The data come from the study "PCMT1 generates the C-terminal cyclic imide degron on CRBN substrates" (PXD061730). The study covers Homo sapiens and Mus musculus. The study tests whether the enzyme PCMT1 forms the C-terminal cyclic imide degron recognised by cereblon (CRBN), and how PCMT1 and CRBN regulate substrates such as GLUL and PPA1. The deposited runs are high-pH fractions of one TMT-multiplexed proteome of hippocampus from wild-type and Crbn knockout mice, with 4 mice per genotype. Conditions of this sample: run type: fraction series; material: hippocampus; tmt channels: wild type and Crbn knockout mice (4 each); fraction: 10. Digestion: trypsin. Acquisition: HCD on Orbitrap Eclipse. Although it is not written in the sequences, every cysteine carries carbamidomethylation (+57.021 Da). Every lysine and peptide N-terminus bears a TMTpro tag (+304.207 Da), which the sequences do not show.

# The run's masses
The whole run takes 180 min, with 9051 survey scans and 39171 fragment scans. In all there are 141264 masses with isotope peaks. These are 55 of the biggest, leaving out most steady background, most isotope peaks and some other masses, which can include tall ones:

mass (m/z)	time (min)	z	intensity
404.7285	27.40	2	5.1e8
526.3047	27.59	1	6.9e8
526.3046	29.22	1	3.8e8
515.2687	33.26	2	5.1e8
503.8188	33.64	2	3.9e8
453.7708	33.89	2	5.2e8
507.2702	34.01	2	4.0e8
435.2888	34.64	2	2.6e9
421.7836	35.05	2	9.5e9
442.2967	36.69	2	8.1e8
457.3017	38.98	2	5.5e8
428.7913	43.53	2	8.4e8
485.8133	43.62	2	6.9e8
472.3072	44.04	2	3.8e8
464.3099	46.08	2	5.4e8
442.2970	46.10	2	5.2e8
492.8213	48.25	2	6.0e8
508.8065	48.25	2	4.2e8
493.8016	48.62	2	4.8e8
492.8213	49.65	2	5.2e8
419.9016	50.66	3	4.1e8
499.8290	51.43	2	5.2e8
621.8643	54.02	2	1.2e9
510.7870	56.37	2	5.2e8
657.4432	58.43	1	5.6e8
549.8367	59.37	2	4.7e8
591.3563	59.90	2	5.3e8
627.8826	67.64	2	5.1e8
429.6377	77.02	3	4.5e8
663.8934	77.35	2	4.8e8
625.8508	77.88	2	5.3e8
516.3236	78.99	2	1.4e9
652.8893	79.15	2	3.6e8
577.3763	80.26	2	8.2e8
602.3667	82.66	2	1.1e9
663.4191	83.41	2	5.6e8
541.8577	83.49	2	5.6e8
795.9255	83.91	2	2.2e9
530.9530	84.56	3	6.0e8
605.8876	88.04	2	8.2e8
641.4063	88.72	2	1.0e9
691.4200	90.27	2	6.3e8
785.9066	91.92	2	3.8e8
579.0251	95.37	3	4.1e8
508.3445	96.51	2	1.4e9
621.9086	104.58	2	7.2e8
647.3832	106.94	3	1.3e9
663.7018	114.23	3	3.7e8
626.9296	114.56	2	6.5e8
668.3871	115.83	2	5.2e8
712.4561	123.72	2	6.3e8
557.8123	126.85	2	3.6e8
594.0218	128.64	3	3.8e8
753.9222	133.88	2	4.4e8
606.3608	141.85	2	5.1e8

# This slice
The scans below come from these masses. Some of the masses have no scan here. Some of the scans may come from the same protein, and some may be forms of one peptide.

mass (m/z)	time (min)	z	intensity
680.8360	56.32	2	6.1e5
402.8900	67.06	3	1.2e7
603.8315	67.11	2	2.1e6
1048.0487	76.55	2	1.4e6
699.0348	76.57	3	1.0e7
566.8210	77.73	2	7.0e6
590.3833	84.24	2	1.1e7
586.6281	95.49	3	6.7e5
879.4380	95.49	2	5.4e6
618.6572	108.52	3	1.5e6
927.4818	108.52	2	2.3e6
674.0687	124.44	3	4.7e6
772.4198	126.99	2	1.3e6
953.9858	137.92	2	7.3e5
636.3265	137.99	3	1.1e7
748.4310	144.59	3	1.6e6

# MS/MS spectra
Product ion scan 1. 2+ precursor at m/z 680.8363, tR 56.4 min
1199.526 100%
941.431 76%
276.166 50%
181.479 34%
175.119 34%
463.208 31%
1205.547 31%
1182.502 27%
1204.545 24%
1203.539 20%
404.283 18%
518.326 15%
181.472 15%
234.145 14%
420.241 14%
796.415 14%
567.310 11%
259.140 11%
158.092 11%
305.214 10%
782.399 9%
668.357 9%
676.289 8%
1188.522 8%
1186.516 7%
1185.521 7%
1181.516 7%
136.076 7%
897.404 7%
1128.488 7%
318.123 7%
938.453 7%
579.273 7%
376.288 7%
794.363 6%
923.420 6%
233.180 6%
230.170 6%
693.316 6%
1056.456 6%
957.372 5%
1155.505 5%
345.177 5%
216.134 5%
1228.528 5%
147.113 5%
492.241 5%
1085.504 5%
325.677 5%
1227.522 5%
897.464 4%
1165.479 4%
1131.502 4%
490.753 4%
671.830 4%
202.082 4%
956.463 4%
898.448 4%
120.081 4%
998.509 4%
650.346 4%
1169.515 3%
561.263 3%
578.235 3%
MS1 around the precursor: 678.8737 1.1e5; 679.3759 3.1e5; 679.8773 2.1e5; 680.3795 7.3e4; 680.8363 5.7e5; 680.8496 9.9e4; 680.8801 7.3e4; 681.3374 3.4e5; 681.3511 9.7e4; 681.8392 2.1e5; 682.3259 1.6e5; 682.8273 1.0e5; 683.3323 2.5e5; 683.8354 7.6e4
Identified fragments: 175.119 (y1 +R) | 276.166 (y2 +T) | 492.241 (y4 +SE) | 579.273 (y5 +S) | 693.316 (y6 +N) | 794.363 (y7 +T) | 941.431 (y8 +F) | 420.241 (b1 +D) | 567.310 (b2 +F) | 668.357 (b3 +T) | 782.399 (b4 +N) | 956.463 (b6 +SS) | 1085.504 (b7 +E) | 158.092 (y1-NH3) | 259.140 (y2-NH3) | 561.263 (y5-H2O) | 676.289 (y6-NH3) | 923.420 (y8-H2O) | 650.346 (b3-H2O) | 938.453 (b6-H2O) | 671.830 (parent-H2O++) | 120.081 (F immonium) | 305.214 (cleaved tag)
Interpretation: DFTNSSETR
Confidence: 0.99

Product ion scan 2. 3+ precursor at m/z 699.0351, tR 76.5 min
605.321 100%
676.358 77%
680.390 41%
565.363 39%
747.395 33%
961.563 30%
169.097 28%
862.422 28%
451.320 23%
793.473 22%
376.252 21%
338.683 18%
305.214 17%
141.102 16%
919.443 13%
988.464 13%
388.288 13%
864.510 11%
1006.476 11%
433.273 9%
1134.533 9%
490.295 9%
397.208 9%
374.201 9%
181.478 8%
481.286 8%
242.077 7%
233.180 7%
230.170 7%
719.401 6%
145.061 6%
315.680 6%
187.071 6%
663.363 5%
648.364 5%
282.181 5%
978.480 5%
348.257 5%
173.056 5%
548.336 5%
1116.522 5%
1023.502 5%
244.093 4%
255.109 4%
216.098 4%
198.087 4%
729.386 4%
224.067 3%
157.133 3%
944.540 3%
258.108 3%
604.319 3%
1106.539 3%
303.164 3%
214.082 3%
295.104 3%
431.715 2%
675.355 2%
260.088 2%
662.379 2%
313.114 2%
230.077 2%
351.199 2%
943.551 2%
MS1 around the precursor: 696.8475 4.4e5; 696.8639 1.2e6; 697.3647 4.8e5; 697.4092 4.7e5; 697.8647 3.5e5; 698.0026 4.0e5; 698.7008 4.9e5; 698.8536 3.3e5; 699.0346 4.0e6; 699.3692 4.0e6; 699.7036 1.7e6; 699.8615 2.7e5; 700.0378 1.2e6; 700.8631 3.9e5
Identified fragments: 451.320 (y1 +K) | 565.363 (y2 +N) | 680.390 (y3 +D) | 793.473 (y4 +L) | 864.510 (y5 +A) | 961.563 (y6 +P) | 481.286 (y6++) | 376.252 (b1 +A) | 433.273 (b2 +G) | 490.295 (b3 +G) | 605.321 (b4 +D) | 676.358 (b5 +A) | 747.395 (b6 +A) | 862.422 (b7 +D) | 919.443 (b8 +G) | 1006.476 (b9 +S) | 1134.533 (b10 +Q) | 548.336 (y2-NH3) | 662.379 (y3-H2O) | 663.363 (y3-NH3) | 943.551 (y6-H2O) | 944.540 (y6-NH3) | 729.386 (b6-H2O) | 988.464 (b9-H2O) | 1116.522 (b10-H2O) | 348.257 (a1) | 648.364 (a5) | 719.401 (a6) | 978.480 (a9) | 1106.539 (a10) | 141.102 (internal PA-CO) | 145.061 (internal GS) | 169.097 (internal PA) | 173.056 (internal GD) | 187.071 (internal DA) | 198.087 (internal SQ-H2O) | 216.098 (internal SQ) | 230.077 (internal DN) | 242.077 (internal DGS-H2O) | 244.093 (internal GDA) | 258.108 (internal DAA) | 260.088 (internal DGS) | 282.181 (internal PAL) | 397.208 (internal PALD) | 305.214 (cleaved tag)
Interpretation: AGGDAADGSQPALDNK
Confidence: 0.99

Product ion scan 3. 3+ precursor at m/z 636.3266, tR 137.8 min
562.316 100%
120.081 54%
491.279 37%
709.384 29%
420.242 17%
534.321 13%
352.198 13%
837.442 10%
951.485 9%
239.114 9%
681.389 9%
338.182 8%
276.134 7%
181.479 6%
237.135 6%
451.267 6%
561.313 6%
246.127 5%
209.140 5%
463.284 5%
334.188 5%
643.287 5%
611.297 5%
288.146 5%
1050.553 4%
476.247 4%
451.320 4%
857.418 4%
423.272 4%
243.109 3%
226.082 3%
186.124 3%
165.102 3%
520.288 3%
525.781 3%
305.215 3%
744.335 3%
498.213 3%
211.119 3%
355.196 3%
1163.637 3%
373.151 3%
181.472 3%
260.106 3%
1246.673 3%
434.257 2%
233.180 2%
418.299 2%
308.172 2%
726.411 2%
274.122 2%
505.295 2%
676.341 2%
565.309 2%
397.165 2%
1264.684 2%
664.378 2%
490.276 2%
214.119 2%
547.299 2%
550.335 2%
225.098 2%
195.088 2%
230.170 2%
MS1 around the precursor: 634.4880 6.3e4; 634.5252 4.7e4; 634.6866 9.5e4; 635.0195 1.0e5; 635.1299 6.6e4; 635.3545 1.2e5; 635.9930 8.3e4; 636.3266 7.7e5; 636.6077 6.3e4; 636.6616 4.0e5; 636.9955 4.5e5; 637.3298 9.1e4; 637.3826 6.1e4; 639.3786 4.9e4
Identified fragments: 643.287 (y5) | 744.335 (y6 +T) | 857.418 (y7 +L) | 420.242 (b1 +D) | 491.279 (b2 +A) | 562.316 (b3 +A) | 709.384 (b4 +F) | 837.442 (b5 +Q) | 951.485 (b6 +N) | 1050.553 (b7 +V) | 1163.637 (b8 +L) | 1264.684 (b9 +T) | 1246.673 (b9-H2O) | 463.284 (a2) | 534.321 (a3) | 681.389 (a4) | 186.124 (internal NV-CO) | 209.140 (internal HV-CO) | 211.119 (internal TH-CO) | 214.119 (internal NV) | 237.135 (internal HV) | 239.114 (internal TH) | 243.109 (internal QN) | 246.127 (internal CL-CO) | 260.106 (internal VC) | 274.122 (internal CL) | 276.134 (internal FQ) | 334.188 (internal LTH-H2O) | 338.182 (internal THV) | 352.198 (internal LTH) | 397.165 (internal HVC) | 451.267 (internal VLTH) | 498.213 (internal THVC) | 120.081 (F immonium) | 305.215 (cleaved tag)
Interpretation: DAAFQNVLTHVCLD
Confidence: 0.99

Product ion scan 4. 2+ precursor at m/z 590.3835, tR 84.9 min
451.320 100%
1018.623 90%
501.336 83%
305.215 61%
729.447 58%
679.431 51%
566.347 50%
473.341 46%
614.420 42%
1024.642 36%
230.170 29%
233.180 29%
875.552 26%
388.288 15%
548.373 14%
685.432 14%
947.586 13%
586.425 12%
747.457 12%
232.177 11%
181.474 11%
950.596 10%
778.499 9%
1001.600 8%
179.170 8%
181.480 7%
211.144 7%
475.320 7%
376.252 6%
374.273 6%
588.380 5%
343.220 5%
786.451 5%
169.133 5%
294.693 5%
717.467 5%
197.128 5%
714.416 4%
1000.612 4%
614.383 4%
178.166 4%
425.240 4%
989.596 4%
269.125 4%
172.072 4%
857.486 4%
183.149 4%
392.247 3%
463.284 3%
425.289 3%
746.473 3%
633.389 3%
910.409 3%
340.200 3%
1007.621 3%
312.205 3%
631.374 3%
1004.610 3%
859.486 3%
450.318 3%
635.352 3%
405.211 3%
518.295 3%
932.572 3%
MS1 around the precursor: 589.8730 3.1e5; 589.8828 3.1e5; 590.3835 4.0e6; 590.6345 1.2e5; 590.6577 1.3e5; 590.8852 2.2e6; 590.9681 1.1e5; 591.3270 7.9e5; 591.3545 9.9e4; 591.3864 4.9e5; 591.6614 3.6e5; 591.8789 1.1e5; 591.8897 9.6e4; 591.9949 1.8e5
Identified fragments: -
Interpretation: unidentified

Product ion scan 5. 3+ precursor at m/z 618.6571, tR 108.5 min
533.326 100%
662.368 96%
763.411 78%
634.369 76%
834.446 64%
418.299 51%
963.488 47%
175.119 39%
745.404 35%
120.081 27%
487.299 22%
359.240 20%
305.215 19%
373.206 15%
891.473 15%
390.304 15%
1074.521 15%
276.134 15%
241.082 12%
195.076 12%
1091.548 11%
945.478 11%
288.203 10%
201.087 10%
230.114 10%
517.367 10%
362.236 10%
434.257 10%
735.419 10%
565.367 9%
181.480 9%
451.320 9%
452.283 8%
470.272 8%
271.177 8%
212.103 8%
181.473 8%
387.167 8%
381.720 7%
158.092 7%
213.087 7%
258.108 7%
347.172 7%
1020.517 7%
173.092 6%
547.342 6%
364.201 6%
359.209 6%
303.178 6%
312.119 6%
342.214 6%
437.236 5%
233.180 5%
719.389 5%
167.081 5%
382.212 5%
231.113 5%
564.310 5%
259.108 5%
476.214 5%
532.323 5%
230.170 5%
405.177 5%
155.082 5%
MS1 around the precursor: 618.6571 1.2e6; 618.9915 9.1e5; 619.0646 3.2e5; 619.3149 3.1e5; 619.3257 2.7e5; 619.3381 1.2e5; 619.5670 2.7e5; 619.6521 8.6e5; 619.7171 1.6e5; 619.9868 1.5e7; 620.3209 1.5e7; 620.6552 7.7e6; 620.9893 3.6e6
Identified fragments: 175.119 (y1 +R) | 288.203 (y2 +L) | 359.240 (y3 +A) | 487.299 (y4 +Q) | 634.369 (y5 +F) | 382.212 (y6++ +E) | 834.446 (y7 +A) | 963.488 (y8 +E) | 418.299 (b1 +L) | 533.326 (b2 +D) | 662.368 (b3 +E) | 763.411 (b4 +T) | 891.473 (b5 +Q) | 1020.517 (b6 +E) | 1091.548 (b7 +A) | 158.092 (y1-NH3) | 271.177 (y2-NH3) | 342.214 (y3-NH3) | 470.272 (y4-NH3) | 373.206 (y6-H2O++) | 945.478 (y8-H2O) | 745.404 (b4-H2O) | 1074.521 (b7-NH3) | 390.304 (a1) | 735.419 (a4) | 173.092 (internal EA-CO) | 201.087 (internal EA) | 212.103 (internal TQ-H2O) | 230.114 (internal TQ) | 258.108 (internal QE) | 276.134 (internal FQ) | 347.172 (internal FQA) | 387.167 (internal EFQ-H2O) | 405.177 (internal EFQ) | 476.214 (internal AEFQ) | 120.081 (F immonium) | 305.215 (cleaved tag)
Interpretation: LDETQEAEFQALR
Confidence: 0.99

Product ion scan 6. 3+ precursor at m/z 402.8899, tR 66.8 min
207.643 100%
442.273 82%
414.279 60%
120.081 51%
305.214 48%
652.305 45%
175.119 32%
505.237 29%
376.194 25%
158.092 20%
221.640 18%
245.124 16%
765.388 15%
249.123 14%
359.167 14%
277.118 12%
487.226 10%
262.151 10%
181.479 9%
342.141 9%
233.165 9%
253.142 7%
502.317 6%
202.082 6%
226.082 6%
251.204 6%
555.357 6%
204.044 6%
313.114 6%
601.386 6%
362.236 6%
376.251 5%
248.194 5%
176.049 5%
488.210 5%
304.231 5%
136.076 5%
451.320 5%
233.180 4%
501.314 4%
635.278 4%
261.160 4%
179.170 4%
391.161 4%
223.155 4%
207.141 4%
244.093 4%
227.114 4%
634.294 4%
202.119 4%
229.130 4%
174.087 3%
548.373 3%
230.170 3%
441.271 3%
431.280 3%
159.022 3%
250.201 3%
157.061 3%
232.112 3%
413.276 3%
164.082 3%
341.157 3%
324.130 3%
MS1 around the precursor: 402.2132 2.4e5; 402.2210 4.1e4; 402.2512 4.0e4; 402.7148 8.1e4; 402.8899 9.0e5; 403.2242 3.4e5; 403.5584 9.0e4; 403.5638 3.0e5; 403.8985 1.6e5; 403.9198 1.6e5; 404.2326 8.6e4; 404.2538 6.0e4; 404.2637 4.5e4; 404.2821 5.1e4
Identified fragments: 175.119 (y1 +R) | 262.151 (y2 +S) | 376.194 (y3 +N) | 505.237 (y4 +E) | 652.305 (y5 +F) | 765.388 (y6 +L) | 442.273 (b1 +H) | 221.640 (b1++) | 555.357 (b2 +L) | 158.092 (y1-NH3) | 245.124 (y2-NH3) | 359.167 (y3-NH3) | 487.226 (y4-H2O) | 488.210 (y4-NH3) | 634.294 (y5-H2O) | 635.278 (y5-NH3) | 414.279 (a1) | 174.087 (internal NS-CO) | 202.082 (internal NS) | 226.082 (internal EN-H2O) | 233.165 (internal LF-CO) | 244.093 (internal EN) | 249.123 (internal FE-CO) | 261.160 (internal LF) | 277.118 (internal FE) | 391.161 (internal FEN) | 120.081 (F immonium) | 305.214 (cleaved tag)
Interpretation: HLFENSR
Confidence: 0.95

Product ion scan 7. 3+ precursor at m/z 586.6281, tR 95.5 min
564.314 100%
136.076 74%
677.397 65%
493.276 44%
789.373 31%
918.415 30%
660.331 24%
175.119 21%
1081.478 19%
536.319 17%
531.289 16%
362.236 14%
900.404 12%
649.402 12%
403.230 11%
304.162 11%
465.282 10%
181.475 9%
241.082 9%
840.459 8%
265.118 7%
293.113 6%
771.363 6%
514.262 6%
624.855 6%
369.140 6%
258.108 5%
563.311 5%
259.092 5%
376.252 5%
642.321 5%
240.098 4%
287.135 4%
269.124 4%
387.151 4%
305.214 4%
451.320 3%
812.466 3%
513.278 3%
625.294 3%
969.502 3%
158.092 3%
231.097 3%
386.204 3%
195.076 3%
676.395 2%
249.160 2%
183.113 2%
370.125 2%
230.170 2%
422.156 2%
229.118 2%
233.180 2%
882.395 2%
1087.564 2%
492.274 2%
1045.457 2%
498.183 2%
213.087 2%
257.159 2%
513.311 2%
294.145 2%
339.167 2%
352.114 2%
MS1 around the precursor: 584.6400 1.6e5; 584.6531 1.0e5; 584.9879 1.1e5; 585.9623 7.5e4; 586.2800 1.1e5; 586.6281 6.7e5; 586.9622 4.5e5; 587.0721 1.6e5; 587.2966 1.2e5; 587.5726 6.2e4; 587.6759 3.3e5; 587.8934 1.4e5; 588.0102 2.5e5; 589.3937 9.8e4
Identified fragments: 175.119 (y1 +R) | 304.162 (y2 +E) | 403.230 (y3 +V) | 531.289 (y4 +Q) | 660.331 (y5 +E) | 789.373 (y6 +E) | 918.415 (y7 +E) | 1081.478 (y8 +Y) | 362.236 (b1 +G) | 493.276 (b2 +M) | 564.314 (b3 +A) | 677.397 (b4 +L) | 840.459 (b5 +Y) | 969.502 (b6 +E) | 158.092 (y1-NH3) | 287.135 (y2-NH3) | 386.204 (y3-NH3) | 513.278 (y4-H2O) | 514.262 (y4-NH3) | 642.321 (y5-H2O) | 771.363 (y6-H2O) | 900.404 (y7-H2O) | 465.282 (a2) | 536.319 (a3) | 649.402 (a4) | 812.466 (a5) | 229.118 (internal VE) | 231.097 (internal EE-CO) | 240.098 (internal EQ-H2O) | 241.082 (internal EE-H2O) | 258.108 (internal EQ) | 259.092 (internal EE) | 265.118 (internal YE-CO) | 293.113 (internal YE) | 369.140 (internal EEQ-H2O) | 387.151 (internal EEQ) | 422.156 (internal YEE) | 136.076 (Y immonium) | 305.214 (cleaved tag)
Interpretation: GMALYEEEQVER
Confidence: 0.99

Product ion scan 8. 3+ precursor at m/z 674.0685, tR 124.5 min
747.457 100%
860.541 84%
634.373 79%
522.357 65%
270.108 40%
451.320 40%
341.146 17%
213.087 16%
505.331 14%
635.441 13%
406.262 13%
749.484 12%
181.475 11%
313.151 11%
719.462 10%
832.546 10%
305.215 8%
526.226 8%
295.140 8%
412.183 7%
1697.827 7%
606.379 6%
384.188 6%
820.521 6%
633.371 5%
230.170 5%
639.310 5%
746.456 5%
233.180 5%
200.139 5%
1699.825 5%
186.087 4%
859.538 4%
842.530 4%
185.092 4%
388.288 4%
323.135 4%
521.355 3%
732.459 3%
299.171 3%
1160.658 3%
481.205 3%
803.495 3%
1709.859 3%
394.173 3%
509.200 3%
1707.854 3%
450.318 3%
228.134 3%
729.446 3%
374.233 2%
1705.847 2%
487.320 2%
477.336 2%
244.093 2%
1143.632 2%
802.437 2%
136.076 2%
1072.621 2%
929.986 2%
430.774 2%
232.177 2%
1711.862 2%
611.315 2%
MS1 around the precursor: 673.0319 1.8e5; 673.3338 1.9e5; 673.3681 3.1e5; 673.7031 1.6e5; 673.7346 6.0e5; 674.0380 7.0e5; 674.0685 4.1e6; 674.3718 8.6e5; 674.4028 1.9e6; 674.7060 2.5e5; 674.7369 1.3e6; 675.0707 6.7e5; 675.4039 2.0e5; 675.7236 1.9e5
Identified fragments: 451.320 (y1 +K) | 522.357 (y2 +A) | 635.441 (y3 +L) | 749.484 (y4 +N) | 820.521 (y5 +A) | 1160.658 (y9) | 406.262 (b1 +T) | 505.331 (b2 +V) | 634.373 (b3 +E) | 747.457 (b4 +L) | 860.541 (b5 +L) | 1072.621 (b7 +PD) | 732.459 (y4-NH3) | 803.495 (y5-NH3) | 1143.632 (y9-NH3) | 487.320 (b2-H2O) | 729.446 (b4-H2O) | 842.530 (b5-H2O) | 477.336 (a2) | 606.379 (a3) | 719.462 (a4) | 832.546 (a5) | 185.092 (internal PD-CO) | 186.087 (internal AN) | 200.139 (internal NL-CO) | 213.087 (internal PD) | 228.134 (internal NL) | 244.093 (internal DGA) | 270.108 (internal PDG) | 299.171 (internal ANL) | 341.146 (internal PDGA) | 412.183 (internal PDGAA) | 526.226 (internal PDGAAN) | 305.215 (cleaved tag)
Interpretation: TVELLPDGAANLAK
Confidence: 0.99

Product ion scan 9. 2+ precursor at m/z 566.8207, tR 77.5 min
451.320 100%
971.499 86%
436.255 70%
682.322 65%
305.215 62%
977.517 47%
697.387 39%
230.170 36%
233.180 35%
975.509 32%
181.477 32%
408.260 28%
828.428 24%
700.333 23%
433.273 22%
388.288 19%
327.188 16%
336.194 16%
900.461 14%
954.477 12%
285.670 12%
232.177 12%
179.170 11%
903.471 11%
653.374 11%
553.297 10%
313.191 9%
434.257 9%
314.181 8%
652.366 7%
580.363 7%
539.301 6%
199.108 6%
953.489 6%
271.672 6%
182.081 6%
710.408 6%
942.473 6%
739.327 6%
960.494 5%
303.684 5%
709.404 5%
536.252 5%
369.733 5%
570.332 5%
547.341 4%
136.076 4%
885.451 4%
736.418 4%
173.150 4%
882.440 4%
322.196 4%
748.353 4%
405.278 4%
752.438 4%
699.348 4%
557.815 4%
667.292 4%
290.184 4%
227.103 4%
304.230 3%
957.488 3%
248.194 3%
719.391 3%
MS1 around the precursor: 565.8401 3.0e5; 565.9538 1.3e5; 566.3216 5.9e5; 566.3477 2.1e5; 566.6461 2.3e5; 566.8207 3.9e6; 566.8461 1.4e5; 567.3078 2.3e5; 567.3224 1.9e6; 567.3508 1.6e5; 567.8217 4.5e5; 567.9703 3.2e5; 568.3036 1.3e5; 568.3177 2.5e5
Identified fragments: -
Interpretation: no reliable match

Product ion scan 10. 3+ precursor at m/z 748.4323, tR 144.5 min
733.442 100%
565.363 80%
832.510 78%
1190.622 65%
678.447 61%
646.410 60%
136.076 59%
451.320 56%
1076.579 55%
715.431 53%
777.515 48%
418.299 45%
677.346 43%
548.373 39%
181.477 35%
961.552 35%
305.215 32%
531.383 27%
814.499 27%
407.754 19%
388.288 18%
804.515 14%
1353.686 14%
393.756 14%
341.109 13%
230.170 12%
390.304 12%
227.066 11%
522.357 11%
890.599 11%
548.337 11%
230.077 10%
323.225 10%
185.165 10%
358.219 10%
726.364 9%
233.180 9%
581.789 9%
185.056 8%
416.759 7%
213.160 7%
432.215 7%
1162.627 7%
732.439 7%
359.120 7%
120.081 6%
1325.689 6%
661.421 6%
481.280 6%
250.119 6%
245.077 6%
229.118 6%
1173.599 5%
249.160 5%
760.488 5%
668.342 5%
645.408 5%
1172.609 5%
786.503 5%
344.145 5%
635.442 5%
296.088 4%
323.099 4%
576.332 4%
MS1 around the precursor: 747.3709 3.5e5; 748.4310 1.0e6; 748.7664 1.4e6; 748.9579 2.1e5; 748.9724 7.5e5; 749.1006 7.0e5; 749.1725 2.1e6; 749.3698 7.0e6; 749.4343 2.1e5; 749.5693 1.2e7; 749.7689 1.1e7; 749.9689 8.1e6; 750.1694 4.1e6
Identified fragments: 451.320 (y1 +K) | 565.363 (y2 +N) | 678.447 (y3 +L) | 777.515 (y4 +V) | 890.599 (y5 +I) | 418.299 (b1 +I) | 531.383 (b2 +L) | 646.410 (b3 +D) | 733.442 (b4 +S) | 832.510 (b5 +V) | 961.552 (b6 +E) | 1076.579 (b7 +D) | 1190.622 (b8 +N) | 1353.686 (b9 +Y) | 548.337 (y2-NH3) | 661.421 (y3-NH3) | 760.488 (y4-NH3) | 715.431 (b4-H2O) | 814.499 (b5-H2O) | 1172.609 (b8-H2O) | 1173.599 (b8-NH3) | 390.304 (a1) | 804.515 (a5) | 1162.627 (a8) | 1325.689 (a9) | 185.165 (internal IV-CO) | 213.160 (internal IV) | 227.066 (internal ED-H2O) | 229.118 (internal LD) | 230.077 (internal DN) | 245.077 (internal ED) | 341.109 (internal EDN-H2O) | 344.145 (internal VED) | 359.120 (internal EDN) | 136.076 (Y immonium) | 305.215 (cleaved tag)
Interpretation: ILDSVEDNYIVLNK
Confidence: 0.99

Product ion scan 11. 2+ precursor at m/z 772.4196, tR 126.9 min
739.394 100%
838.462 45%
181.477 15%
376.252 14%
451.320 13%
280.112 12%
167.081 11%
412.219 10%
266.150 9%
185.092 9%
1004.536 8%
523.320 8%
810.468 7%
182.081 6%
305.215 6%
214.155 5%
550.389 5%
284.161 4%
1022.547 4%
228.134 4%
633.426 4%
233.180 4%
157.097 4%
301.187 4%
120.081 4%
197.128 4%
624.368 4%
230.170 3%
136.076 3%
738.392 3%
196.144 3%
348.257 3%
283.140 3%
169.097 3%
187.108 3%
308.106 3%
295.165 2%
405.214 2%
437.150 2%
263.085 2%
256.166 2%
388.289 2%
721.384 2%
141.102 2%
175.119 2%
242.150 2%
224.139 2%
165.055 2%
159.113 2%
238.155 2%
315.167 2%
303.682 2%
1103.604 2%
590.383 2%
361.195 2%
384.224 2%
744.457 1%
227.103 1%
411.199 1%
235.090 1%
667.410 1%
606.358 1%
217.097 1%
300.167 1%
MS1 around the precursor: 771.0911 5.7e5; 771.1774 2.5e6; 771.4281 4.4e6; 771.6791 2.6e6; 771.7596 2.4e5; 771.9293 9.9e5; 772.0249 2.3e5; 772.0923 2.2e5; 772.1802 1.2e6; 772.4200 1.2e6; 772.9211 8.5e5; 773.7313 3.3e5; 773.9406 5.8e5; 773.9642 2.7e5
Identified fragments: 182.081 (y1 +Y) | 295.165 (y2 +I) | 376.252 (b1 +A) | 523.320 (b2 +F) | 624.368 (b3 +T) | 739.394 (b4 +D) | 838.462 (b5 +V) | 1022.547 (b7 +PS) | 405.214 (y3-H2O) | 606.358 (b3-H2O) | 721.384 (b4-H2O) | 1004.536 (b7-H2O) | 1103.604 (b8-H2O) | 348.257 (a1) | 810.468 (a5) | 157.097 (internal PS-CO) | 159.113 (internal SV-CO) | 167.081 (internal PS-H2O) | 169.097 (internal SV-H2O) | 185.092 (internal PS) | 187.108 (internal SV) | 197.128 (internal VP) | 214.155 (internal QI-CO) | 228.134 (internal VQ) | 242.150 (internal QI) | 266.150 (internal VPS-H2O) | 284.161 (internal VPS) | 315.167 (internal SVQ) | 412.219 (internal PSVQ) | 120.081 (F immonium) | 136.076 (Y immonium) | 305.215 (cleaved tag)
Interpretation: AFTDVPSVQIY
Confidence: 0.99

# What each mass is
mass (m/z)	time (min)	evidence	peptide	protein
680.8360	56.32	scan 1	DFTNSSETR	Clasp2
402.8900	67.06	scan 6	HLFENSR	Atad1
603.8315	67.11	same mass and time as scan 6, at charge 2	HLFENSR	Atad1
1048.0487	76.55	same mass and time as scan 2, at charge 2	AGGDAADGSQPALDNK	Clasp2
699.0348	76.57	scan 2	AGGDAADGSQPALDNK	Clasp2
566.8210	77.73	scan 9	unknown	-
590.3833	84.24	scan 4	unknown	-
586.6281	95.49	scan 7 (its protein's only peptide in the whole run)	GMALYEEEQVER	Rph3a (rests on one peptide)
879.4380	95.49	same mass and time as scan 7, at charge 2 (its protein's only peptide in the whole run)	GMALYEEEQVER	Rph3a (rests on one peptide)
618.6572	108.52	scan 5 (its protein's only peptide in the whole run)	LDETQEAEFQALR	Taok2 (or a close relative) (rests on one peptide)
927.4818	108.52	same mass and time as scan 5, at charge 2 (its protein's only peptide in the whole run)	LDETQEAEFQALR	Taok2 (or a close relative) (rests on one peptide)
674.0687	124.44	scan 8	TVELLPDGAANLAK	Ccdc22
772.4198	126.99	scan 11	AFTDVPSVQIY	Clasp2
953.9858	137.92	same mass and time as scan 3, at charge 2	DAAFQNVLTHVCLD	Atad1
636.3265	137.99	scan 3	DAAFQNVLTHVCLD	Atad1
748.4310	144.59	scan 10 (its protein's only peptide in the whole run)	ILDSVEDNYIVLNK	Insr (rests on one peptide)

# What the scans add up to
- Scans 1, 2 and 11: 3 peptides of CLIP-associating protein 2 (Clasp2, Q8BRT1). These scans cover residues 79-89, 803-811 and 978-993 of its 1286 residues.
- Scans 3 and 6: 2 peptides of Outer mitochondrial transmembrane helix translocase (Atad1, Q9D5T0). These scans cover residues 115-121 and 348-361 of its 361 residues.